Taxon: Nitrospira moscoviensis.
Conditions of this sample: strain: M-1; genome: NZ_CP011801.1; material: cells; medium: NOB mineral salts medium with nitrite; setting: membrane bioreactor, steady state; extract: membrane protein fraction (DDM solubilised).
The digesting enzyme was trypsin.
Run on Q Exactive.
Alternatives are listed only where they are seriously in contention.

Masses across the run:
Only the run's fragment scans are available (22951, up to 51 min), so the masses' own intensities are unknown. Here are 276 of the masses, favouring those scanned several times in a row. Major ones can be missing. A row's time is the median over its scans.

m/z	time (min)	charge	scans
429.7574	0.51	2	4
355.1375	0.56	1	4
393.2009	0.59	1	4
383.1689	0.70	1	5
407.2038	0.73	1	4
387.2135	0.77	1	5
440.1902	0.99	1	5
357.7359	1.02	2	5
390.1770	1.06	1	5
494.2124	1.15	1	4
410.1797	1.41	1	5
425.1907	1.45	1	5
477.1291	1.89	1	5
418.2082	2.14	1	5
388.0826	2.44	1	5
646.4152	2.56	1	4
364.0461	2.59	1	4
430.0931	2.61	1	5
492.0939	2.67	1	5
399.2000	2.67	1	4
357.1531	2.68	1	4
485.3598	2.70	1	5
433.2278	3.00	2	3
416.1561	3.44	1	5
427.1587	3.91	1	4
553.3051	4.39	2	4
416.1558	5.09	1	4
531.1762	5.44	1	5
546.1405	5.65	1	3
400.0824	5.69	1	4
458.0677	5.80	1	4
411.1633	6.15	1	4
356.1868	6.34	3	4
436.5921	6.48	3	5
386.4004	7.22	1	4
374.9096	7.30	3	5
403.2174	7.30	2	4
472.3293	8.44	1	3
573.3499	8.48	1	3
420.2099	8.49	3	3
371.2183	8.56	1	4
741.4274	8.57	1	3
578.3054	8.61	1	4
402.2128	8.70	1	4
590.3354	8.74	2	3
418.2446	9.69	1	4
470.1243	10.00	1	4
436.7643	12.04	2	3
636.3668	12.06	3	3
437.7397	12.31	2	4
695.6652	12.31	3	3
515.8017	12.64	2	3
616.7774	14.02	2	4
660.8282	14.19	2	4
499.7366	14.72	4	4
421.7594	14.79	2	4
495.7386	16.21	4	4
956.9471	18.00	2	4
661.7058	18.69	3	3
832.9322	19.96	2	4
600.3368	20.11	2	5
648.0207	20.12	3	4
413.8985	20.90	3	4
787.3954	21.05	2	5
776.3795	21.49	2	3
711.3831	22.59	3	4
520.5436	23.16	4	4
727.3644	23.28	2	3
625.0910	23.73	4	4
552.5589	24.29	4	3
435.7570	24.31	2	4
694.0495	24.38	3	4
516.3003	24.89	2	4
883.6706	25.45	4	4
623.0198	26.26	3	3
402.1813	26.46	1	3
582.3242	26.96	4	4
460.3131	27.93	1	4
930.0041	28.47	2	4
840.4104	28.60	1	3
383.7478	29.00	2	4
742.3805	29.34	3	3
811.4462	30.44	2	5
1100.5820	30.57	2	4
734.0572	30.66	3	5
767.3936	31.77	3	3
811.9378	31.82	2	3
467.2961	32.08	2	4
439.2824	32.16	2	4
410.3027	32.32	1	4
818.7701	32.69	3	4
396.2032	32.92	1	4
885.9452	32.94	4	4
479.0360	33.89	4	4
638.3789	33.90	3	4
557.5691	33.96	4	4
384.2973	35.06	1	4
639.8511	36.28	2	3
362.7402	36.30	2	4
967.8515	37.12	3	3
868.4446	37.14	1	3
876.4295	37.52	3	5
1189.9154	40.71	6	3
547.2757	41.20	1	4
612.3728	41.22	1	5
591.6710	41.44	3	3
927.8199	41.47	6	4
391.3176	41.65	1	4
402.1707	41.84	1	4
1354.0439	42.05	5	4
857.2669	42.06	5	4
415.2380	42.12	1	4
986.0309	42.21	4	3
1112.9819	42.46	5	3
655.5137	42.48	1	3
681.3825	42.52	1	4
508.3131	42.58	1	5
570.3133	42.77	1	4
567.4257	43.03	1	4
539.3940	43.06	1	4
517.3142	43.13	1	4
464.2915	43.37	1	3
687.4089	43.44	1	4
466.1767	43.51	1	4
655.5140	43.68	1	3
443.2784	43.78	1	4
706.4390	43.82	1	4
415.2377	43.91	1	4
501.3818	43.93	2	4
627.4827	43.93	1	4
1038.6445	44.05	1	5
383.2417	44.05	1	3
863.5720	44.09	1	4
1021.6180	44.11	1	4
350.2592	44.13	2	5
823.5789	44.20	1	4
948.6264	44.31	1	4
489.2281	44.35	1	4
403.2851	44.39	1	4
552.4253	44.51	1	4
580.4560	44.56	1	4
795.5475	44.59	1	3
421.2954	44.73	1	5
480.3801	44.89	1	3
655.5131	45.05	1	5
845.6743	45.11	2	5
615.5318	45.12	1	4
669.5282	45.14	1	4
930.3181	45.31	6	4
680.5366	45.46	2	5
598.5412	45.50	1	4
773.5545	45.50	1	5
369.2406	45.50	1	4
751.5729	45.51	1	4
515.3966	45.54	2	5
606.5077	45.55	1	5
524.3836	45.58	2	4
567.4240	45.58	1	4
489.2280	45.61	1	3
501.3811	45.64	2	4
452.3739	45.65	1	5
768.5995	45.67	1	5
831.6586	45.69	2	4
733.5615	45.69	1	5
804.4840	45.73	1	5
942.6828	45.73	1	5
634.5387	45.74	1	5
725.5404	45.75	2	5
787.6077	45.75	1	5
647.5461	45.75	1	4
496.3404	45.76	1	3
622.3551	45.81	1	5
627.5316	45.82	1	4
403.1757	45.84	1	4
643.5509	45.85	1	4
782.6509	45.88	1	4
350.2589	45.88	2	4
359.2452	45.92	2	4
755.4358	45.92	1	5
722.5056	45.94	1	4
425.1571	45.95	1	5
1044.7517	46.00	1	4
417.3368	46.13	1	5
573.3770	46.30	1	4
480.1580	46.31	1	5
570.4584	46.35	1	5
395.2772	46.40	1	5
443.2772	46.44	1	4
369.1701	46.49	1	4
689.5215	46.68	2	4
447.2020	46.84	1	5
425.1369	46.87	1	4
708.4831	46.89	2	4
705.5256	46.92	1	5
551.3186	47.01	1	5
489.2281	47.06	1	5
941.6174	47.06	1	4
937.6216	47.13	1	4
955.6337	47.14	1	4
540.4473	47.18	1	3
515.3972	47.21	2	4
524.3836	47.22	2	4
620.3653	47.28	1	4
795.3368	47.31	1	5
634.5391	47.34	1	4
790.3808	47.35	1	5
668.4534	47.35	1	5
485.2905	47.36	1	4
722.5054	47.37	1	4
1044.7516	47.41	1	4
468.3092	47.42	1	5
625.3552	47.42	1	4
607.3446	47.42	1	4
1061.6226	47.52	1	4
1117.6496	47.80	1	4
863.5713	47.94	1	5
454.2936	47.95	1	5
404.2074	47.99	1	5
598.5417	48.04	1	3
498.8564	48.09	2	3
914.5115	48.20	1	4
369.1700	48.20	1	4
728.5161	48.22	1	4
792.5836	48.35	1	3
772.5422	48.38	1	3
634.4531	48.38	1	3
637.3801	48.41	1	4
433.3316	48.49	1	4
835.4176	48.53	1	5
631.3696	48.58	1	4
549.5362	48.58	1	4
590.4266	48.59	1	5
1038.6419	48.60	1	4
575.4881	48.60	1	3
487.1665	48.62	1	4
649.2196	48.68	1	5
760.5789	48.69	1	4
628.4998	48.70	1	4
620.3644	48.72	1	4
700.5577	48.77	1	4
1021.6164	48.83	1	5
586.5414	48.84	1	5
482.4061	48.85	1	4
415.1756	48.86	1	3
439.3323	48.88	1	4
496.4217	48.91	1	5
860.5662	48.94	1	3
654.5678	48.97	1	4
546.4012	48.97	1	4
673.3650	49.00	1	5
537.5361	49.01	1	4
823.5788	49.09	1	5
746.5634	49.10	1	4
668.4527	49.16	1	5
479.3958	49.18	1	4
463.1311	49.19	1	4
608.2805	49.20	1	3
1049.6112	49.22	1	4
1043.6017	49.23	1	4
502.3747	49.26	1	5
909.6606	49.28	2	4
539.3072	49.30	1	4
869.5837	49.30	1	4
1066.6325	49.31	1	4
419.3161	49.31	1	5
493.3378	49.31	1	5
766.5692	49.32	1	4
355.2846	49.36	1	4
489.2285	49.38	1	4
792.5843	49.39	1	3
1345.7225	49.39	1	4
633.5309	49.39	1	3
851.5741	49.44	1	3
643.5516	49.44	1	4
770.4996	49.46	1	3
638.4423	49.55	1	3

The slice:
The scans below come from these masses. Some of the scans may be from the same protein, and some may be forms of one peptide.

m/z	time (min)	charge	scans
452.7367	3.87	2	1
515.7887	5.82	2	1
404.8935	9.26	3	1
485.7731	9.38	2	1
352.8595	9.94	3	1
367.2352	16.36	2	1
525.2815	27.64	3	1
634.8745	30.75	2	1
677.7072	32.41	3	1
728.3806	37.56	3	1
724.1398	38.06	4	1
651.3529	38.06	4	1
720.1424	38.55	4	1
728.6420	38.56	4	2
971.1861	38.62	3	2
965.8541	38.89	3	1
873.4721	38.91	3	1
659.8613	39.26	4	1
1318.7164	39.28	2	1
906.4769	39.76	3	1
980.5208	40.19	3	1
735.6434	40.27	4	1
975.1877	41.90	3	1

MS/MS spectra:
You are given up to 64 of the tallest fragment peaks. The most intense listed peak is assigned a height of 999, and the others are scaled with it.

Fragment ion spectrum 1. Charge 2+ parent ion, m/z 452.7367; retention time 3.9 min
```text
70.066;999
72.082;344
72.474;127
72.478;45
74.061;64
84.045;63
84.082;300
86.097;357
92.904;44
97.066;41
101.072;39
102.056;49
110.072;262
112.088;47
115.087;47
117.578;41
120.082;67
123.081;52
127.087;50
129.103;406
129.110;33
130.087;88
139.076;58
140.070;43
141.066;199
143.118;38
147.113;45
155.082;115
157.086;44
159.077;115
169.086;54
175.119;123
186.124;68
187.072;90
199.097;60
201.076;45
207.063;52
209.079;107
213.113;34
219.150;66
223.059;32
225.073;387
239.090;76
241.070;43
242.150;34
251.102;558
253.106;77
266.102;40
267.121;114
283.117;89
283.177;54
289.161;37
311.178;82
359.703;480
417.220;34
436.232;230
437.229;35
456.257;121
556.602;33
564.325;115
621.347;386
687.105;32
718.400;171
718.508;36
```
Assigned peaks: 175.119 = y1+, 289.161 = y2+, 436.232 = y3+, 564.325 = y4+, 621.347 = y5+, 311.178 = y5++, 718.400 = y6+, 359.703 = y6++, 417.220 = y7++, 187.072 = b2+, 159.077 = a2+, 283.177 = int PGK, 70.066 = imm. P, 84.082 = imm. K-NH3, 112.088 = imm. R-NH3, 120.082 = imm. F
Proposed peptides: {"ADPGKFNR": "firm"}

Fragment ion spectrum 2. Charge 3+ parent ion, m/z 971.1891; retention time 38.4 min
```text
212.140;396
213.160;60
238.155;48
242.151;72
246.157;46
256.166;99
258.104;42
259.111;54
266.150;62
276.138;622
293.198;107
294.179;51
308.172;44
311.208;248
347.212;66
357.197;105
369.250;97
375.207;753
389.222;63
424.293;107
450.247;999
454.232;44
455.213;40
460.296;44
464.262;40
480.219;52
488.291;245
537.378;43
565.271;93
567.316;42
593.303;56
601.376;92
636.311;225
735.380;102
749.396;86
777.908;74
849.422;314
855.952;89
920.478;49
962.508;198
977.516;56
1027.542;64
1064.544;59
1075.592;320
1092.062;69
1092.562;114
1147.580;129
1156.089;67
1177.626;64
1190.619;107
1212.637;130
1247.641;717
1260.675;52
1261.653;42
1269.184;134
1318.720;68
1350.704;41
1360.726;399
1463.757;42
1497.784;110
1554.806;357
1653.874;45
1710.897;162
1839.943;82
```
Assigned peaks: 246.157 = y2+, 450.247 = y4+, 565.271 = y5+, 636.311 = y6+, 735.380 = y7+, 849.422 = y8+, 962.508 = y9+, 1075.592 = y10+, 1190.619 = y11+, 1247.641 = y12+, 1360.726 = y13+, 1497.784 = y14+, 749.396 = y14++, 1554.806 = y15+, 777.908 = y15++, 1653.874 = y16+, 1710.897 = y17+, 855.952 = y17++, 1839.943 = y18+, 920.478 = y18++, 1027.542 = y20++, 1092.062 = y21++, 1156.089 = y22++, 1212.637 = y23++, 1269.184 = y24++, 1318.720 = y25++, 276.138 = b2+, 375.207 = b3+, 488.291 = b4+, 601.376 = b5+, 1147.580 = y22-NH3++, 212.140 = b2-CH4SO+, 259.111 = b2-NH3+, 311.208 = b3-CH4SO+, 357.197 = b3-H2O+, 424.293 = b4-CH4SO+, 537.378 = b5-CH4SO+, 347.212 = a3+, 460.296 = a4+, 213.160 = int VI, 242.151 = int LQ, 308.172 = int GHL, 1092.562 = y21++ isotope
Proposed peptides: {"M[Oxidation]KVILQETLEGVGHLGDLINVADGFAR": "firm"}

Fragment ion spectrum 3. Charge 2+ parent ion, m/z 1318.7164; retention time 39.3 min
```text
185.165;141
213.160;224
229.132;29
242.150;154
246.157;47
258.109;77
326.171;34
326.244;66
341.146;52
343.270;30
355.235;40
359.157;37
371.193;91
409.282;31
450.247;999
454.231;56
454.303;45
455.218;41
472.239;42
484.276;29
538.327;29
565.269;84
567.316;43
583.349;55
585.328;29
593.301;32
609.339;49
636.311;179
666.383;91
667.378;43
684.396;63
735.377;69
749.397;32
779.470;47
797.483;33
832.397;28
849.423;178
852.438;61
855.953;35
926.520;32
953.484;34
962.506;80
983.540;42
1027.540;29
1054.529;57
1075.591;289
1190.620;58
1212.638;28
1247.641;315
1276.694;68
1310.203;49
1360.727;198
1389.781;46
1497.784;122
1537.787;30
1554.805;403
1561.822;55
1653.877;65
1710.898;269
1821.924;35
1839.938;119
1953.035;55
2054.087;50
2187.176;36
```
Relative to scan 2, the neutral mass is about 275.13 Da lighter. The peaks in common include that scan's y14++, y15+, y16+, y17+, y17++, y18+, y20++ and y23++. Moved by the same mass: scan 2's b4+ to 213.160 (b2+ here), b5+ to 326.244 (b3+ here).
Assigned peaks: 246.157 = y2+, 450.247 = y4+, 565.269 = y5+, 636.311 = y6+, 735.377 = y7+, 849.423 = y8+, 962.506 = y9+, 1075.591 = y10+, 1190.620 = y11+, 1247.641 = y12+, 1360.727 = y13+, 1497.784 = y14+, 749.397 = y14++, 1554.805 = y15+, 1653.877 = y16+, 1710.898 = y17+, 855.953 = y17++, 1839.938 = y18+, 1953.035 = y19+, 2054.087 = y20+, 1027.540 = y20++, 1212.638 = y23++, 213.160 = b2+, 326.244 = b3+, 454.303 = b4+, 583.349 = b5+, 684.396 = b6+, 797.483 = b7+, 926.520 = b8+, 983.540 = b9+, 1276.694 = b12+, 1389.781 = b13+, 1561.822 = b15+, 2187.176 = b21+, 229.132 = y2-NH3+, 832.397 = y8-NH3+, 1537.787 = y15-NH3+, 1821.924 = y18-H2O+, 666.383 = b6-H2O+, 779.470 = b7-H2O+, 185.165 = a2+, 1310.203 = prec-NH3++, 242.150 = int LQ, 258.109 = int QE, 341.146 = int QET-H2O, 355.235 = int ILQ, 359.157 = int QET, 371.193 = int LQE, 472.239 = int LQET, 484.276 = int ILQE
Proposed peptides: {"VILQETLEGVGHLGDLINVADGFAR": "firm"}

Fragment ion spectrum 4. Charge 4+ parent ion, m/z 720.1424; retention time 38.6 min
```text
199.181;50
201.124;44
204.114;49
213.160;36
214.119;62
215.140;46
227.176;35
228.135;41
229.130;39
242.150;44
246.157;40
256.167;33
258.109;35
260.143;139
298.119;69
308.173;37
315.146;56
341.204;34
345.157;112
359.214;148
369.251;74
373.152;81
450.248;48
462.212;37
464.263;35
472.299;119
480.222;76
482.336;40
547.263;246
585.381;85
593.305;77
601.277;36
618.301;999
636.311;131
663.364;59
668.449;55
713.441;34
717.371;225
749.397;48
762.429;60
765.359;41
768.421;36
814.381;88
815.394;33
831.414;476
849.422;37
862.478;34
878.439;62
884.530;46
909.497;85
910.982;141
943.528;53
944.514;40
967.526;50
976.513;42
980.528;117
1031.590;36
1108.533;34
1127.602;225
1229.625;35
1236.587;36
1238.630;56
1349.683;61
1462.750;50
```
Assigned peaks: none
Proposed peptides: none found

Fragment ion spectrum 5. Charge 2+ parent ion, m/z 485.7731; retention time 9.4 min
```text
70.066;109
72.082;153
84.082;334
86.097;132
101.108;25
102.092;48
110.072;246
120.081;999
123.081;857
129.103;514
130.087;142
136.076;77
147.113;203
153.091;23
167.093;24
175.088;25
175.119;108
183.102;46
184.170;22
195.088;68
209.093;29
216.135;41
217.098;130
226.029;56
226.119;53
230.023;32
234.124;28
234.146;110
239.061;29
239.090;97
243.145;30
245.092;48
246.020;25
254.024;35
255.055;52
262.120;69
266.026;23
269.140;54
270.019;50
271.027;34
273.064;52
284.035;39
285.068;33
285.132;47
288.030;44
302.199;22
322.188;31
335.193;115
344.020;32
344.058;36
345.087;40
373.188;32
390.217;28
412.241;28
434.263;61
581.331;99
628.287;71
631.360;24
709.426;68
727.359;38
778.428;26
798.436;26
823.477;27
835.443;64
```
Assigned peaks: 147.113 = y1+, 234.146 = y2+, 335.193 = y3+, 434.263 = y4+, 581.331 = y5+, 709.426 = y6+, 823.477 = y7+, 412.241 = y7++, 262.120 = b2+, 390.217 = b3+, 129.103 = y1-H2O+, 130.087 = y1-NH3+, 216.135 = y2-H2O+, 245.092 = b2-NH3+, 373.188 = b3-NH3+, 234.124 = a2+, 72.082 = imm. V, 84.082 = imm. K-NH3, 101.108 = imm. K, 120.081 = imm. F
Proposed peptides: {"FNKFVTSK": "firm"}

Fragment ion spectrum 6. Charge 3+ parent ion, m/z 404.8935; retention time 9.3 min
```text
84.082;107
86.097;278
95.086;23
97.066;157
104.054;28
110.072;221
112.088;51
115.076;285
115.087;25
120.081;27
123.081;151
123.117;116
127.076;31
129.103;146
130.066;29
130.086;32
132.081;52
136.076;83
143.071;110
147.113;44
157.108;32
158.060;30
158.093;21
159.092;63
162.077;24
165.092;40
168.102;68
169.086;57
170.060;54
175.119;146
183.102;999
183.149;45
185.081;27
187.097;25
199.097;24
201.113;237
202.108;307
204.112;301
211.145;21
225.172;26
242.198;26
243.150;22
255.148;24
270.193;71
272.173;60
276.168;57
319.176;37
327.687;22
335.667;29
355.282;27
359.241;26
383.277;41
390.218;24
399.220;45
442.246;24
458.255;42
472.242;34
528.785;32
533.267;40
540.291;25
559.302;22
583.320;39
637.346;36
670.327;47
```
Assigned peaks: 175.119 = y1+, 272.173 = y2+, 327.687 = y5++, 472.242 = y8++, 528.785 = y9++, 270.193 = b2+, 458.255 = b4+, 559.302 = b5+, 157.108 = y1-H2O+, 158.093 = y1-NH3+, 255.148 = y2-NH3+, 540.291 = y4-NH3+, 637.346 = y5-NH3+, 319.176 = y5-NH3++, 242.198 = a2+, 399.220 = prec-NH3+++, 86.097 = imm. L/I, 104.054 = imm. M, 112.088 = imm. R-NH3
Proposed peptides: {"RIMGTPERPR": "good"}

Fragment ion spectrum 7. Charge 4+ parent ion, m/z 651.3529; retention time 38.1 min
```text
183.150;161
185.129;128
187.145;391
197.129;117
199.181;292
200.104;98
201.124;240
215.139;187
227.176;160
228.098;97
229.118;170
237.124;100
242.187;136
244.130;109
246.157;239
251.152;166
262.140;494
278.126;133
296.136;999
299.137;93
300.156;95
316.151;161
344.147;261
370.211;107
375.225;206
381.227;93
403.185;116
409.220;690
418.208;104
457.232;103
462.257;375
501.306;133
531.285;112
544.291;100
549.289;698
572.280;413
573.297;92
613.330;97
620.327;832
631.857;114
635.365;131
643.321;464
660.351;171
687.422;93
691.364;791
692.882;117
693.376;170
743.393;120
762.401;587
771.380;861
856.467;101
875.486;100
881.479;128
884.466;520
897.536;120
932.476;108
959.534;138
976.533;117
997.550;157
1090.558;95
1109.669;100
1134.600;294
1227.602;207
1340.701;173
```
Assigned peaks: 262.140 = y2+, 375.225 = y3+, 462.257 = y4+, 549.289 = y5+, 620.327 = y6+, 691.364 = y7+, 762.401 = y8+, 875.486 = y9+, 976.533 = y10+, 1134.600 = y12+, 631.857 = y13++, 296.136 = b3+, 409.220 = b4+, 572.280 = b5+, 643.321 = b6+, 771.380 = b7+, 884.466 = b8+, 997.550 = b9+, 1227.602 = b11+, 743.393 = b22+++, 244.130 = y2-H2O+, 278.126 = b3-H2O+, 381.227 = a4+, 544.291 = a5+, 856.467 = a8+, 185.129 = int LA, 187.145 = int TL-CO, 197.129 = int TL-H2O, 199.181 = int II-CO, 200.104 = int AQ, 201.124 = int SL, 215.139 = int TL, 227.176 = int II, 229.118 = int ID, 242.187 = int IK, 251.152 = int HI, 316.151 = int SLD, 344.147 = int IDD, 403.185 = int SSLD, 457.232 = int IIDD
Proposed peptides: {"SAHIYAQIIDDIKGTTLAAASSLDK": "firm"}

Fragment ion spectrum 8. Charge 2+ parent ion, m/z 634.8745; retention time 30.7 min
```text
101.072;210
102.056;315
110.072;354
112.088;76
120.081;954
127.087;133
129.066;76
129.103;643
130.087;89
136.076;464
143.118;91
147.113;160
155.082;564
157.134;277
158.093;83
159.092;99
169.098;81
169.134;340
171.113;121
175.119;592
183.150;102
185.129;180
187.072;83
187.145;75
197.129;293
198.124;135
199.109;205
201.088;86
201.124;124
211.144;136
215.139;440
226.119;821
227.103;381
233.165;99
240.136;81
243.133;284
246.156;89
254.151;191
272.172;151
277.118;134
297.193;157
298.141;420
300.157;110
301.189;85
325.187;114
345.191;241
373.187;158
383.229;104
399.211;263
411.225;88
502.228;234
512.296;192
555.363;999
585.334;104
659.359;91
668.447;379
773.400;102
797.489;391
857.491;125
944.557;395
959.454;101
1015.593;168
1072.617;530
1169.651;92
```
Assigned peaks: 175.119 = y1+, 246.156 = y2+, 555.363 = y5+, 668.447 = y6+, 797.489 = y7+, 944.557 = y8+, 1015.593 = y9+, 1072.617 = y10+, 585.334 = y11++, 197.129 = b2+, 254.151 = b3+, 325.187 = b4+, 158.093 = y1-NH3+, 169.134 = a2+, 297.193 = a4+, 226.119 = int PGA, 373.187 = int PGAF, 502.228 = int PGAFE, 102.056 = imm. E, 112.088 = imm. R-NH3, 120.081 = imm. F
Proposed peptides: {"VPGAFEIPLVAR": "firm"}

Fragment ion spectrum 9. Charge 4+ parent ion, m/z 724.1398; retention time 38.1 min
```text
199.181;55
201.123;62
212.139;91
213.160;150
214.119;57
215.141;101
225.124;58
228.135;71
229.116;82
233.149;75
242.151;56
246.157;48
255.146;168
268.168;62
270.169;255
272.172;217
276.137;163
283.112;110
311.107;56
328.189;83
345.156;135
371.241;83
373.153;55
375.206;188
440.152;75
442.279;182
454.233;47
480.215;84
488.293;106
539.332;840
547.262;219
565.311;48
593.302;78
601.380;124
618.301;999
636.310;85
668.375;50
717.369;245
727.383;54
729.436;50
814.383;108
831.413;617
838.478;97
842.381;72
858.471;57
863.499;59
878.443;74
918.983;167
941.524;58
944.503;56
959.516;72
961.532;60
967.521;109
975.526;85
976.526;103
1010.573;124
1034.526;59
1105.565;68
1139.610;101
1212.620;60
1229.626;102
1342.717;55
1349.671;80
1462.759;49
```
Relative to scan 2, this peptide measures about 18.02 Da lighter. Shared peaks include that scan's b2+, b3+, b4+, b5+ and y2+. Shifted by that mass: that scan's y5+ to 547.262, y6+ to 618.301, y7+ to 717.369, y8+ to 831.413, y9+ to 944.503.
Assigned peaks: 246.157 = y2+, 547.262 = y5+, 618.301 = y6+, 717.369 = y7+, 831.413 = y8+, 944.503 = y9+, 1229.626 = y12+, 1342.717 = y13+, 276.137 = b2+, 375.206 = b3+, 488.293 = b4+, 601.380 = b5+, 729.436 = b6+, 858.471 = b7+, 959.516 = b8+, 918.983 = b17++, 975.526 = b18++, 814.383 = y8-NH3+, 1212.620 = y12-NH3+, 1462.759 = y14-NH3+, 212.139 = b2-CH4SO+, 941.524 = b8-H2O+, 213.160 = int VI, 214.119 = int NV, 215.141 = int TL, 228.135 = int IN, 242.151 = int LQ, 373.153 = int AD[Dehydrated]GF
Proposed peptides: {"M[Oxidation]KVILQETLEGVGHLGDLINVAD[Dehydrated]GFAR": "good"}

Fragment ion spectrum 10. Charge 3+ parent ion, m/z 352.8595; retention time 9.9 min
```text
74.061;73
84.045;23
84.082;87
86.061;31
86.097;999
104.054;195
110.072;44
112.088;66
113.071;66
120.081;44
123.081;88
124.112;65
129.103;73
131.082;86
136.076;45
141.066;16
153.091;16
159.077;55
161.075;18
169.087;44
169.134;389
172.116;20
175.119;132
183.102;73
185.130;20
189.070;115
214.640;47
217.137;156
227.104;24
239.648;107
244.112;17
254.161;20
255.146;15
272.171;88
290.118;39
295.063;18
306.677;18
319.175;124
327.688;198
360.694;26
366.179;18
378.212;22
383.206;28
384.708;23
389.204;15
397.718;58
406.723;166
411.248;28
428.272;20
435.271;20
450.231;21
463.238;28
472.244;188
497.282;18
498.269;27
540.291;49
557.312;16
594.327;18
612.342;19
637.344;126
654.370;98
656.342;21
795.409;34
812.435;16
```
Against scan 6, this peptide measures about 156.10 Da lighter. Recurring here: that scan's y1+, y2+, y5++ and y8++.
Assigned peaks: 175.119 = y1+, 272.171 = y2+, 428.272 = y3+, 214.640 = y3++, 557.312 = y4+, 654.370 = y5+, 327.688 = y5++, 378.212 = y6++, 812.435 = y7+, 406.723 = y7++, 472.244 = y8++, 254.161 = y2-H2O+, 255.146 = y2-NH3+, 411.248 = y3-NH3+, 540.291 = y4-NH3+, 637.344 = y5-NH3+, 319.175 = y5-NH3++, 795.409 = y7-NH3+, 397.718 = y7-H2O++, 463.238 = y8-H2O++, 217.137 = a2+, 131.082 = int GT-CO, 141.066 = int GT-H2O, 159.077 = int GT, 161.075 = int MG-CO, 189.070 = int MG, 227.104 = int PE, 290.118 = int MGT, 383.206 = int PER, 74.061 = imm. T, 84.045 = imm. E-H2O, 86.097 = imm. L/I, 104.054 = imm. M, 112.088 = imm. R-NH3
Proposed peptides: {"IMGTPERPR": "firm"}

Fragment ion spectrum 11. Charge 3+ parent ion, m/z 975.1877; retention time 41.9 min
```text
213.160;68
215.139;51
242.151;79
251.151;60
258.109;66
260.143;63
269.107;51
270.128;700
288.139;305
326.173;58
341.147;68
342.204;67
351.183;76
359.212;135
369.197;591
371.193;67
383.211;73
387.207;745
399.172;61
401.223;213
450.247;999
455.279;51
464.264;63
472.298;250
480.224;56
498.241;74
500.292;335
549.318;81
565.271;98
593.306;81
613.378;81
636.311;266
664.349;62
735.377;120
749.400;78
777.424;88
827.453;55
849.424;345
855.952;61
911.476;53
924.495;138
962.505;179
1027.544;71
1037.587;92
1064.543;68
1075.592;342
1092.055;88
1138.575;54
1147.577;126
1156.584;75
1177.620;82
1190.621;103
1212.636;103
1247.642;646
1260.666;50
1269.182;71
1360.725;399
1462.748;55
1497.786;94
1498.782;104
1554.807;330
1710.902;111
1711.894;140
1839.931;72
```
Relative to scan 2, this peptide measures about 12.00 Da heavier. The peaks in common include scan 2's y15+, y17+, y17++, y18+, y20++, y21++, y23++ and y24++. Shifted by that mass: that scan's b2+ to 288.139, b3+ to 387.207, b4+ to 500.292, b5+ to 613.378.
Assigned peaks: 450.247 = y4+, 565.271 = y5+, 636.311 = y6+, 735.377 = y7+, 849.424 = y8+, 962.505 = y9+, 1075.592 = y10+, 1190.621 = y11+, 1247.642 = y12+, 1360.725 = y13+, 1497.786 = y14+, 749.400 = y14++, 1554.807 = y15+, 1710.902 = y17+, 855.952 = y17++, 1839.931 = y18+, 1027.544 = y20++, 1092.055 = y21++, 1212.636 = y23++, 1269.182 = y24++, 288.139 = b2+, 387.207 = b3+, 500.292 = b4+, 613.378 = b5+, 911.476 = y18-H2O++, 1147.577 = y22-NH3++, 1260.666 = y24-NH3++, 270.128 = b2-H2O+, 369.197 = b3-H2O+, 260.143 = a2+, 359.212 = a3+, 472.298 = a4+, 213.160 = int VI, 215.139 = int TL, 242.151 = int LQ, 251.151 = int HL, 258.109 = int QE, 342.204 = int DLI, 371.193 = int LQE, 1498.782 = y14+ isotope, 1711.894 = y17+ isotope
Proposed peptides: {"MK[Formyl]VILQETLEGVGHLGDLINVADGFAR": "fair", "[Formyl]-MKVILQETLEGVGHLGDLINVADGFAR": "speculative"}
Too few site-determining ions to place the modification firmly.

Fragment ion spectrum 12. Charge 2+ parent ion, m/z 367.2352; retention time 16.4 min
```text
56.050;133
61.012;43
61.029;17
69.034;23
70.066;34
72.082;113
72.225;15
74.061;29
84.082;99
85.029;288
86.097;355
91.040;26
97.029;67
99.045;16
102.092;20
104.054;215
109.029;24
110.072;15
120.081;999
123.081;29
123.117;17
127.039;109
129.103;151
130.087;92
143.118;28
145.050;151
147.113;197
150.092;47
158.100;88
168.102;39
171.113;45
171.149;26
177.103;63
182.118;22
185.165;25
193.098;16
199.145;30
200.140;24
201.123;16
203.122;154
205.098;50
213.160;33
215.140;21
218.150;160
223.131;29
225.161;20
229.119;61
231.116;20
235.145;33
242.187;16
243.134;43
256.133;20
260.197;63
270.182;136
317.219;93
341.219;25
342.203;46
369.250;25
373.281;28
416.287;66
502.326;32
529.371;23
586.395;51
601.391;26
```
Assigned peaks: 147.113 = y1+, 218.150 = y2+, 317.219 = y3+, 416.287 = y4+, 529.371 = y5+, 586.395 = y6+, 205.098 = b2+, 129.103 = y1-H2O+, 130.087 = y1-NH3+, 200.140 = y2-H2O+, 201.123 = y2-NH3+, 177.103 = a2+, 143.118 = int GI-CO, 171.113 = int GI, 171.149 = int VV-CO, 185.165 = int IV-CO, 199.145 = int VV, 213.160 = int IV, 270.182 = int GIV, 369.250 = int GIVV, 72.082 = imm. V, 84.082 = imm. K-NH3, 86.097 = imm. L/I, 120.081 = imm. F
Proposed peptides: {"FGIVVAK": "firm"}

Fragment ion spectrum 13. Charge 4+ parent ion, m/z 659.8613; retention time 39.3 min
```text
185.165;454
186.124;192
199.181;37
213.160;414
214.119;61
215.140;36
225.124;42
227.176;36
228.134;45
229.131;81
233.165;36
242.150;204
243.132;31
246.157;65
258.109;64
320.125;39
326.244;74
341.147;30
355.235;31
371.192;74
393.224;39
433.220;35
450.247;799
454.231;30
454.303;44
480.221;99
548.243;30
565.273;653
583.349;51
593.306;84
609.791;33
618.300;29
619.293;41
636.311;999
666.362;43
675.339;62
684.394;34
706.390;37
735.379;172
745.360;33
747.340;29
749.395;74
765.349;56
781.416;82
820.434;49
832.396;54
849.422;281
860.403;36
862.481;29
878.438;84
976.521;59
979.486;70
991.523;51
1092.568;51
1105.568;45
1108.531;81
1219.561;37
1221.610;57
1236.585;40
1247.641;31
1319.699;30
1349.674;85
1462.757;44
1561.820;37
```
The same neutral mass as scan 3, in a different charge state and at about the same time. Recurring here: that scan's y2+, y4+, y5+, y6+, y7+, y8+, y12+ and y14++.
Assigned peaks: 246.157 = y2+, 393.224 = y3+, 450.247 = y4+, 565.273 = y5+, 636.311 = y6+, 735.379 = y7+, 849.422 = y8+, 1247.641 = y12+, 749.395 = y14++, 213.160 = b2+, 326.244 = b3+, 454.303 = b4+, 583.349 = b5+, 684.394 = b6+, 1561.820 = b15+, 781.416 = b15++, 229.131 = y2-NH3+, 433.220 = y4-NH3+, 548.243 = y5-NH3+, 618.300 = y6-H2O+, 832.396 = y8-NH3+, 185.165 = a2+, 186.124 = int NV-CO, 199.181 = int IL-CO, 214.119 = int NV, 215.140 = int TL, 225.124 = int LE-H2O, 227.176 = int IL, 228.134 = int IN, 242.150 = int LQ, 243.132 = int LE, 258.109 = int QE, 320.125 = int DGF, 355.235 = int ILQ, 371.192 = int LQE
Proposed peptides: {"VILQETLEGVGHLGDLINVADGFAR": "firm"}

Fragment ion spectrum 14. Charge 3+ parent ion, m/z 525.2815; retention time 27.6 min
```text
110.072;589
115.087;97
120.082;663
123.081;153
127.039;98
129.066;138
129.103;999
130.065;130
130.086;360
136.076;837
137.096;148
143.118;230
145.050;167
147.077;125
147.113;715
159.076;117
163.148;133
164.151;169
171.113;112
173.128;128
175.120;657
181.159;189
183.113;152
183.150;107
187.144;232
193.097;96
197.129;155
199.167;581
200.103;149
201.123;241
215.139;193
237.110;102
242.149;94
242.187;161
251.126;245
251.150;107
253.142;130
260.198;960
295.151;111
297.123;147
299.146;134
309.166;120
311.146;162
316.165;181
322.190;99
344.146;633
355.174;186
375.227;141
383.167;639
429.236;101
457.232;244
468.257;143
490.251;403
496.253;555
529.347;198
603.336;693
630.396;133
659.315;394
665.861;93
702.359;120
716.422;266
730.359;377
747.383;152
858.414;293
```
Assigned peaks: 147.113 = y1+, 260.198 = y2+, 375.227 = y3+, 490.251 = y4+, 603.336 = y5+, 716.422 = y6+, 383.167 = b4+, 496.253 = b5+, 659.315 = b6+, 730.359 = b7+, 858.414 = b8+, 129.103 = y1-H2O+, 130.086 = y1-NH3+, 242.187 = y2-H2O+, 147.077 = a2+, 355.174 = a4+, 468.257 = a5+, 702.359 = a7+, 159.076 = int SA, 200.103 = int AQ, 242.149 = int QI, 251.150 = int HI, 322.190 = int AHI, 344.146 = int IDD, 457.232 = int IIDD, 110.072 = imm. H, 136.076 = imm. Y
Proposed peptides: {"SSAHIYAQIIDDIK": "firm"}

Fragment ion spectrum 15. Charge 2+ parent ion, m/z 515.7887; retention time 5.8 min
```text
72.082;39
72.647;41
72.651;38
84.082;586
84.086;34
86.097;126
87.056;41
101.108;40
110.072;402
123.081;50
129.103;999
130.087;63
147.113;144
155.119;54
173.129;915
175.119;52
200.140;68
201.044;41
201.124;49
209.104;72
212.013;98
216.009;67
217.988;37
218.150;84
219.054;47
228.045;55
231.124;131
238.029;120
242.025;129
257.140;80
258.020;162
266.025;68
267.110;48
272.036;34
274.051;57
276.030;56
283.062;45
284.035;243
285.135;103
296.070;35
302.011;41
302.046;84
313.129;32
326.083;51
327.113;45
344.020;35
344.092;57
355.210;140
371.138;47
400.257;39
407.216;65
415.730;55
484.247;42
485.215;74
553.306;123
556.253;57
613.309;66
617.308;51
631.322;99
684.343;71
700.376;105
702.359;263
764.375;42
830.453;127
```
Assigned peaks: 147.113 = y1+, 218.150 = y2+, 355.210 = y3+, 484.247 = y4+, 631.322 = y5+, 702.359 = y6+, 830.453 = y7+, 415.730 = y7++, 201.124 = b2+, 400.257 = b4+, 407.216 = b7++, 129.103 = y1-H2O+, 130.087 = y1-NH3+, 200.140 = y2-H2O+, 613.309 = y5-H2O+, 684.343 = y6-H2O+, 173.129 = a2+, 485.215 = int AFEH, 84.082 = imm. K-NH3, 86.097 = imm. L/I, 101.108 = imm. K, 110.072 = imm. H
Proposed peptides: {"SIKAFEHAK": "firm"}

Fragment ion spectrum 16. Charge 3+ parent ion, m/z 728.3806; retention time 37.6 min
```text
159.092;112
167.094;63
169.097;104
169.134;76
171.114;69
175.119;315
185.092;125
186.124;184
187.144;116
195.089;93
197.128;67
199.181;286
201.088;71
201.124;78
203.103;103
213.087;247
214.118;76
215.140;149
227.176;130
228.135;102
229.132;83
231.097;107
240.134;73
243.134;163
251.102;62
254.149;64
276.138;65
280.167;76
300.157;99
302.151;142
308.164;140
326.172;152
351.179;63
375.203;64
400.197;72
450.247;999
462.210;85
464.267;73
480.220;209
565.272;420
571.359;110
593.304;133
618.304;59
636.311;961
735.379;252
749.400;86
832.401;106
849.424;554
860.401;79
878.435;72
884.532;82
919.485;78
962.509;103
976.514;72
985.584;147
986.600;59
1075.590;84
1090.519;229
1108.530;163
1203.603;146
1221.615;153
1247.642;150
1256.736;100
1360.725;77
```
Relative to scan 13, the neutral mass is about 453.30 Da lighter. Recurring here: scan 13's y4+, y5+, y6+, y7+, y8+, y12+ and y14++. Moved by the same mass: that scan's b6+ to 231.097 (b2+ here), b15+ to 1108.530 (b11+ here).
Assigned peaks: 175.119 = y1+, 450.247 = y4+, 565.272 = y5+, 636.311 = y6+, 735.379 = y7+, 849.424 = y8+, 962.509 = y9+, 1075.590 = y10+, 1247.642 = y12+, 1360.725 = y13+, 749.400 = y14++, 231.097 = b2+, 1108.530 = b11+, 1221.615 = b12+, 229.132 = y2-NH3+, 618.304 = y6-H2O+, 832.401 = y8-NH3+, 213.087 = b2-H2O+, 326.172 = b3-H2O+, 1090.519 = b11-H2O+, 1203.603 = b12-H2O+, 203.103 = a2+, 167.094 = int GH-CO, 171.114 = int LG, 186.124 = int NV-CO, 187.144 = int TL-CO, 195.089 = int GH, 197.128 = int TL-H2O, 199.181 = int LI-CO, 214.118 = int NV, 215.140 = int TL, 227.176 = int LI, 228.135 = int IN, 243.134 = int LE, 300.157 = int LEG, 351.179 = int GVGH
Proposed peptides: {"ETLEGVGHLGDLINVADGFAR": "firm"}

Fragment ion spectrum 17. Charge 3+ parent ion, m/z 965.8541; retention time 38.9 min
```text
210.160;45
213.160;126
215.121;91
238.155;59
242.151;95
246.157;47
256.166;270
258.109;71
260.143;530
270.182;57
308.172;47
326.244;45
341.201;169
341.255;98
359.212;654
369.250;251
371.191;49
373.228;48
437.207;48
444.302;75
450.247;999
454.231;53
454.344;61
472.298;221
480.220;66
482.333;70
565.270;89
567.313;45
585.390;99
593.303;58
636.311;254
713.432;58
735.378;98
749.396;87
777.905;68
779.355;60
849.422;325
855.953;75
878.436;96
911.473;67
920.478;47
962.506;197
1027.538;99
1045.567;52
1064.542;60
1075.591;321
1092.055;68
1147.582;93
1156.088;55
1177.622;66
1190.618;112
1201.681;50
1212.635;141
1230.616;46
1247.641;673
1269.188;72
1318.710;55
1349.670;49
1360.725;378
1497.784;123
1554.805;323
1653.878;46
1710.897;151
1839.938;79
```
Against scan 2, the neutral mass is about 16.01 Da lighter. The peaks in common include scan 2's y17++, y18+, y18++, y20++, y21++, y22++, y23++ and y25++. Shifted by that mass: that scan's b3+ to 359.212, b4+ to 472.298.
Assigned peaks: 246.157 = y2+, 450.247 = y4+, 565.270 = y5+, 636.311 = y6+, 735.378 = y7+, 849.422 = y8+, 962.506 = y9+, 1075.591 = y10+, 1190.618 = y11+, 1247.641 = y12+, 1360.725 = y13+, 1497.784 = y14+, 749.396 = y14++, 1554.805 = y15+, 777.905 = y15++, 1653.878 = y16+, 1710.897 = y17+, 855.953 = y17++, 1839.938 = y18+, 920.478 = y18++, 1027.538 = y20++, 1092.055 = y21++, 1156.088 = y22++, 1212.635 = y23++, 1318.710 = y25++, 260.143 = b2+, 359.212 = b3+, 472.298 = b4+, 713.432 = b6+, 1230.616 = y12-NH3+, 911.473 = y18-H2O++, 1147.582 = y22-NH3++, 341.201 = b3-H2O+, 444.302 = a4+, 213.160 = int VI, 242.151 = int LQ, 258.109 = int QE, 308.172 = int GHL, 326.244 = int VIL, 341.255 = int KVI, 371.191 = int LQE
Proposed peptides: {"MKVILQETLEGVGHLGDLINVADGFAR": "firm"}

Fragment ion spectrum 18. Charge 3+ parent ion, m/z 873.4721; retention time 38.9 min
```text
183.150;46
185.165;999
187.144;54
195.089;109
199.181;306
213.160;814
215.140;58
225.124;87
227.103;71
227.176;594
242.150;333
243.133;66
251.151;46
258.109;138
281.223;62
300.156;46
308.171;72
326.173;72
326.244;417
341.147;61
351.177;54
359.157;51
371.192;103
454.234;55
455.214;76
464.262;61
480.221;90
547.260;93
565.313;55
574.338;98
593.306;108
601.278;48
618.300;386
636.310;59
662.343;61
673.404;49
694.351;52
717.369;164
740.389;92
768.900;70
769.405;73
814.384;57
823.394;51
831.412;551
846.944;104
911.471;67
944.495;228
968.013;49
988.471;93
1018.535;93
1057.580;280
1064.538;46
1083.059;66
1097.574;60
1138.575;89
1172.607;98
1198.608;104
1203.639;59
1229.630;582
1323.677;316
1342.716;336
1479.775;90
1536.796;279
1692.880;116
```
Compared with scan 13, the neutral mass is about 18.02 Da lighter. Recurring here: scan 13's b2+ and b3+. Moved by the same mass: scan 13's y5+ to 547.260, y6+ to 618.300, y7+ to 717.369, y8+ to 831.412, y12+ to 1229.630.
Assigned peaks: 547.260 = y5+, 618.300 = y6+, 717.369 = y7+, 831.412 = y8+, 944.495 = y9+, 1057.580 = y10+, 1172.607 = y11+, 1229.630 = y12+, 1342.716 = y13+, 1479.775 = y14+, 740.389 = y14++, 1536.796 = y15+, 768.900 = y15++, 1692.880 = y17+, 846.944 = y17++, 911.471 = y18++, 968.013 = y19++, 1018.535 = y20++, 1083.059 = y21++, 213.160 = b2+, 326.244 = b3+, 601.278 = y6-NH3+, 814.384 = y8-NH3+, 1138.575 = y22-NH3++, 185.165 = a2+, 187.144 = int TL-CO, 195.089 = int GH, 199.181 = int IL-CO, 215.140 = int TL, 225.124 = int LE-H2O, 227.176 = int IL, 242.150 = int LQ, 243.133 = int LE, 251.151 = int HL, 258.109 = int QE, 300.156 = int LEG, 308.171 = int GHL, 341.147 = int QET-H2O, 351.177 = int GVGH, 359.157 = int QET, 371.192 = int LQE, 769.405 = y15++ isotope
Proposed peptides: {"VILQETLEGVGHLGDLINVAD[Dehydrated]GFAR": "good"}

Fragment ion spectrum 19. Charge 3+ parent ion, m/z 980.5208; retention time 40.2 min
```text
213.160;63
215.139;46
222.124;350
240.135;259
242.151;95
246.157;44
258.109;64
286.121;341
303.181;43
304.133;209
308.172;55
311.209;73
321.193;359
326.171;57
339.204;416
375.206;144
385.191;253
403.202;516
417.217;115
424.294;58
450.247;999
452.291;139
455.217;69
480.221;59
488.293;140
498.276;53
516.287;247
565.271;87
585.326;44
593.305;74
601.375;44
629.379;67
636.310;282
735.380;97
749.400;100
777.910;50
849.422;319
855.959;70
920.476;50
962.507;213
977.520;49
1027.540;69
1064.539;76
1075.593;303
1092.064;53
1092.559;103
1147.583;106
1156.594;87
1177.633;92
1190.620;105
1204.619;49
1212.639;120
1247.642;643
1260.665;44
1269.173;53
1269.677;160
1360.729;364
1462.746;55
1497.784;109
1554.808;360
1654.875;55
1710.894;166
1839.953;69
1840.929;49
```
Against scan 2, this peptide measures about 28.00 Da heavier. Recurring here: that scan's y17+, y17++, y18+, y18++, y20++, y21++, y23++ and y24++. Shifted by that mass: scan 2's b2+ to 304.133, b3+ to 403.202, b4+ to 516.287, b5+ to 629.379.
Assigned peaks: 246.157 = y2+, 450.247 = y4+, 565.271 = y5+, 636.310 = y6+, 735.380 = y7+, 849.422 = y8+, 962.507 = y9+, 1075.593 = y10+, 1190.620 = y11+, 1247.642 = y12+, 1360.729 = y13+, 1497.784 = y14+, 749.400 = y14++, 1554.808 = y15+, 777.910 = y15++, 1710.894 = y17+, 855.959 = y17++, 1839.953 = y18+, 920.476 = y18++, 1027.540 = y20++, 1092.064 = y21++, 1212.639 = y23++, 1269.173 = y24++, 304.133 = b2+, 403.202 = b3+, 516.287 = b4+, 629.379 = b5+, 1147.583 = y22-NH3++, 1260.665 = y24-NH3++, 240.135 = b2-CH4SO+, 286.121 = b2-H2O+, 339.204 = b3-CH4SO+, 385.191 = b3-H2O+, 452.291 = b4-CH4SO+, 498.276 = b4-H2O+, 375.206 = a3+, 488.293 = a4+, 601.375 = a5+, 213.160 = int VI, 215.139 = int TL, 242.151 = int LQ, 258.109 = int QE, 308.172 = int GHL, 1092.559 = y21++ isotope
Proposed peptides: {"M[Oxidation]K[Formyl]VILQETLEGVGHLGDLINVADGFAR": "fair", "[Formyl]-M[Oxidation]KVILQETLEGVGHLGDLINVADGFAR": "speculative"}
Too few site-determining ions to place the modification firmly.

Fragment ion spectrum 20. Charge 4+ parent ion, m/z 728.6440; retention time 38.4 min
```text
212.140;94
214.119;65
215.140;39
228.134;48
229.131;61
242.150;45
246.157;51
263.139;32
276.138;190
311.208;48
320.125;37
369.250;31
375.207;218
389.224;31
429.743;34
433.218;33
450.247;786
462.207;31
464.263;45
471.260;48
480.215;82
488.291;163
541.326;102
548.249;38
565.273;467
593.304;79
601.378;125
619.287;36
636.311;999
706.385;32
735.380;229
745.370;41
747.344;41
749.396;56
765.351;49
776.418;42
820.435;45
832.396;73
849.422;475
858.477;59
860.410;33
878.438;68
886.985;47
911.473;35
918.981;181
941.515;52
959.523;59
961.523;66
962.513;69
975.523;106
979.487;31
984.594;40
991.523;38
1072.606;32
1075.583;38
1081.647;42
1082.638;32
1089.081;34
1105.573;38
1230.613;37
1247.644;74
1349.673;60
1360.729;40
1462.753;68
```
The same neutral mass as scan 2, in a different charge state and at about the same time. Shared peaks include that scan's y6+, y7+, y8+, y9+, y10+, y12+, y13+ and y14++.
Assigned peaks: 246.157 = y2+, 450.247 = y4+, 565.273 = y5+, 636.311 = y6+, 735.380 = y7+, 849.422 = y8+, 962.513 = y9+, 1075.583 = y10+, 1247.644 = y12+, 1360.729 = y13+, 749.396 = y14++, 276.138 = b2+, 375.207 = b3+, 488.291 = b4+, 601.378 = b5+, 858.477 = b7+, 429.743 = b7++, 959.523 = b8+, 1072.606 = b9+, 776.418 = b14++, 918.981 = b17++, 975.523 = b18++, 1089.081 = b20++, 229.131 = y2-NH3+, 433.218 = y4-NH3+, 548.249 = y5-NH3+, 619.287 = y6-NH3+, 832.396 = y8-NH3+, 1230.613 = y12-NH3+, 911.473 = y18-H2O++, 212.140 = b2-CH4SO+, 311.208 = b3-CH4SO+, 471.260 = b4-NH3+, 941.515 = b8-H2O+, 214.119 = int NV, 215.140 = int TL, 228.134 = int IN, 242.150 = int LQ, 320.125 = int DGF
Proposed peptides: {"M[Oxidation]KVILQETLEGVGHLGDLINVADGFAR": "firm"}

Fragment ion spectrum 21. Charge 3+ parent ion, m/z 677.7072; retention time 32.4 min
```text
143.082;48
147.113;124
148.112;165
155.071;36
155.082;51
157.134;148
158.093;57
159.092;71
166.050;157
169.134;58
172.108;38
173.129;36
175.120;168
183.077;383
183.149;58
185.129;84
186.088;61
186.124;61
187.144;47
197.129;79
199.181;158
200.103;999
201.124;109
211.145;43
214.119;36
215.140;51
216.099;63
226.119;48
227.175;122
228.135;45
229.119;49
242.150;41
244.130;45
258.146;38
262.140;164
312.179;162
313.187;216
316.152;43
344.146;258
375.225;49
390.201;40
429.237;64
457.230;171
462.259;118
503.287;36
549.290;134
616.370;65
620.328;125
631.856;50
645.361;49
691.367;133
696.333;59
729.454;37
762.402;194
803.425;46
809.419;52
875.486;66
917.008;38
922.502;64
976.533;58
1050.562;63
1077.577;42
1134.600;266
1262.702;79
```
Relative to scan 7, the neutral mass is about 571.28 Da lighter. Recurring here: that scan's y5+, y6+, y7+, y8+, y9+, y10+, y12+ and y13++. Moved by the same mass: scan 7's b7+ to 200.103 (b2+ here), b8+ to 313.187 (b3+ here).
Assigned peaks: 147.113 = y1+, 262.140 = y2+, 375.225 = y3+, 462.259 = y4+, 549.290 = y5+, 620.328 = y6+, 691.367 = y7+, 762.402 = y8+, 875.486 = y9+, 976.533 = y10+, 1077.577 = y11+, 1134.600 = y12+, 1262.702 = y13+, 631.856 = y13++, 803.425 = y16++, 200.103 = b2+, 313.187 = b3+, 244.130 = y2-H2O+, 429.237 = y9-H2O++, 183.077 = b2-NH3+, 172.108 = a2+, 143.082 = int AA, 157.134 = int LA-CO, 173.129 = int SL-CO, 185.129 = int LA, 186.124 = int KG, 187.144 = int TL-CO, 197.129 = int TL-H2O, 199.181 = int II-CO, 201.124 = int SL, 214.119 = int AAA, 215.140 = int TL, 227.175 = int II, 229.119 = int ID, 242.150 = int QI, 316.152 = int SLD, 344.146 = int IDD, 457.230 = int IIDD
Proposed peptides: {"AQIIDDIKGTTLAAASSLDK": "firm"}

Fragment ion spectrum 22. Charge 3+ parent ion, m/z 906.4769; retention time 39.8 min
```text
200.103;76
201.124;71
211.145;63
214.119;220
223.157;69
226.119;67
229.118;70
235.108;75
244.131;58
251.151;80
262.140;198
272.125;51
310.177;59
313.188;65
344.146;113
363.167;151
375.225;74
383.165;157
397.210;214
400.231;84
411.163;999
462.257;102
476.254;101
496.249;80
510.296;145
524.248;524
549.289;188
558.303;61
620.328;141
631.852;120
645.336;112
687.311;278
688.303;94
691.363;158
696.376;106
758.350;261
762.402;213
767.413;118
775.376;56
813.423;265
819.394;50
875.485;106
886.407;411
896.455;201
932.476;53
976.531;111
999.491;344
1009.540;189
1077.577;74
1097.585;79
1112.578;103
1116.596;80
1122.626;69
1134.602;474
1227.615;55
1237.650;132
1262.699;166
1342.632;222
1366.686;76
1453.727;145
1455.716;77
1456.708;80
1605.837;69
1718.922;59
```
Against scan 7, this peptide measures about 115.03 Da heavier. Shared peaks include scan 7's y5+, y6+, y7+, y8+, y9+, y10+, y12+ and y13++. Shifted by that mass: scan 7's b3+ to 411.163 (b4+ here), b4+ to 524.248 (b5+ here), b5+ to 687.311 (b6+ here), b6+ to 758.350 (b7+ here), b7+ to 886.407 (b8+ here).
Assigned peaks: 262.140 = y2+, 375.225 = y3+, 462.257 = y4+, 549.289 = y5+, 620.328 = y6+, 691.363 = y7+, 762.402 = y8+, 875.485 = y9+, 976.531 = y10+, 1077.577 = y11+, 1134.602 = y12+, 1262.699 = y13+, 631.852 = y13++, 1605.837 = y16+, 1718.922 = y17+, 1097.585 = y21++, 411.163 = b4+, 524.248 = b5+, 687.311 = b6+, 758.350 = b7+, 886.407 = b8+, 999.491 = b9+, 1112.578 = b10+, 1342.632 = b12+, 1455.716 = b13+, 244.131 = y2-H2O+, 1116.596 = y12-H2O+, 383.165 = a4+, 496.249 = a5+, 200.103 = int AQ, 201.124 = int SL, 214.119 = int AAA, 223.157 = int HI-CO, 229.118 = int ID, 235.108 = int YA, 251.151 = int HI, 313.188 = int AQI, 344.146 = int IDD, 363.167 = int YAQ, 476.254 = int IYAQ, 1456.708 = b13+ isotope
Proposed peptides: {"[Formyl]-SSAHIYAQIIDDIKGTTLAAASSLDK": "fair"}

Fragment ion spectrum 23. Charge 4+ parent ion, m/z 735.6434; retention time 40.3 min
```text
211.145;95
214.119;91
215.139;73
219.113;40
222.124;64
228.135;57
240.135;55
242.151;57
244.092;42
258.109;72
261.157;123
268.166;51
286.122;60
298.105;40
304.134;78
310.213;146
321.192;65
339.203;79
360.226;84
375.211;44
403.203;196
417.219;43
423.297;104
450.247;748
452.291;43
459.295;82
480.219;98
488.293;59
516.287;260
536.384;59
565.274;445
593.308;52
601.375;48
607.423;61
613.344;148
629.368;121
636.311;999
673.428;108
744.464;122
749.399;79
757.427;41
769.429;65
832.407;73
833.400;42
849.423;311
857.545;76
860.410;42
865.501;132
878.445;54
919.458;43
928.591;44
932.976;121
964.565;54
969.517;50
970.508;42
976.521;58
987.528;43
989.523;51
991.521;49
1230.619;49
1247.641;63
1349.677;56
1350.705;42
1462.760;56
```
Relative to scan 20, this peptide measures about 28.00 Da heavier. Recurring here: scan 20's y4+, y5+, y6+, y8+, y12+ and y14++. Shifted by that mass: that scan's b2+ to 304.134, b3+ to 403.203, b4+ to 516.287, b5+ to 629.368, b8+ to 987.528.
Assigned peaks: 450.247 = y4+, 565.274 = y5+, 636.311 = y6+, 849.423 = y8+, 1247.641 = y12+, 749.399 = y14++, 304.134 = b2+, 403.203 = b3+, 516.287 = b4+, 629.368 = b5+, 757.427 = b6+, 987.528 = b8+, 932.976 = b17++, 989.523 = b18++, 1230.619 = y12-NH3+, 240.135 = b2-CH4SO+, 286.122 = b2-H2O+, 339.203 = b3-CH4SO+, 452.291 = b4-CH4SO+, 969.517 = b8-H2O+, 375.211 = a3+, 488.293 = a4+, 601.375 = a5+, 214.119 = int NV, 215.139 = int TL, 219.113 = int FA, 228.135 = int IN, 242.151 = int LQ, 244.092 = int ADG, 258.109 = int QE
Proposed peptides: {"[Formyl]-M[Oxidation]KVILQETLEGVGHLGDLINVADGFAR": "fair", "M[Oxidation]K[Formyl]VILQETLEGVGHLGDLINVADGFAR": "speculative"}
Too few site-determining ions to place the modification firmly.

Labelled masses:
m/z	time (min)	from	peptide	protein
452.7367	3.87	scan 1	ADPGKFNR	ribE
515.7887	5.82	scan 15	SIKAFEHAK	rplI
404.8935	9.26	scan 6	RIMGTPERPR	rplR
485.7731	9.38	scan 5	FNKFVTSK	ribE
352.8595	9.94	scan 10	IMGTPERPR	rplR
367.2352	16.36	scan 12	FGIVVAK	ribE
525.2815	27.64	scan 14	SSAHIYAQIIDDIK	rplR
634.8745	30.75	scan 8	VPGAFEIPLVAR	ribE
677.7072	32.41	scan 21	AQIIDDIKGTTLAAASSLDK	rplR
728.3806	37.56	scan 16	ETLEGVGHLGDLINVADGFAR	rplI
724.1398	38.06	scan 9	M[Oxidation]KVILQETLEGVGHLGDLINVAD[Dehydrated]GFAR	rplI
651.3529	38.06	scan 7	SAHIYAQIIDDIKGTTLAAASSLDK	rplR
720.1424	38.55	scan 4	unknown	-
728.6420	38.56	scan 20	M[Oxidation]KVILQETLEGVGHLGDLINVADGFAR	rplI
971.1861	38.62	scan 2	M[Oxidation]KVILQETLEGVGHLGDLINVADGFAR	rplI
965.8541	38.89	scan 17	MKVILQETLEGVGHLGDLINVADGFAR	rplI
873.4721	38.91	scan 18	VILQETLEGVGHLGDLINVAD[Dehydrated]GFAR	rplI
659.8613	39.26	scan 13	VILQETLEGVGHLGDLINVADGFAR	rplI
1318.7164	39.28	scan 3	VILQETLEGVGHLGDLINVADGFAR	rplI
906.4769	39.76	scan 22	[Formyl]-SSAHIYAQIIDDIKGTTLAAASSLDK (uncertain)	rplR, if the peptide is right
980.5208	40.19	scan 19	M[Oxidation]K[Formyl]VILQETLEGVGHLGDLINVADGFAR (site uncertain)	rplI
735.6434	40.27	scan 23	[Formyl]-M[Oxidation]KVILQETLEGVGHLGDLINVADGFAR (site uncertain)	rplI
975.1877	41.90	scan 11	MK[Formyl]VILQETLEGVGHLGDLINVADGFAR (site uncertain)	rplI

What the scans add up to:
- Scans 1, 5, 8 and 12: 4 peptides of 6,7-dimethyl-8-ribityllumazine synthase (ribE, A0A0K2G9T0). These scans cover residues 15-29, 53-64 and 128-135 of its 178 residues.
- Scans 2, 3, 9, 11, 13, 15, 16, 17, 18, 19, 20 and 23: 4 peptides of Large ribosomal subunit protein bL9 (rplI, A0A0K2G6G8). These scans cover residues 1-27 and 43-51 of its 158 residues.
- Scans 6, 7, 10, 14 and 21: 5 peptides of Large ribosomal subunit protein uL18 (rplR, A0A0K2G9N2). These scans cover residues 20-29 and 35-60 of its 121 residues. Scan 22 may belong here too.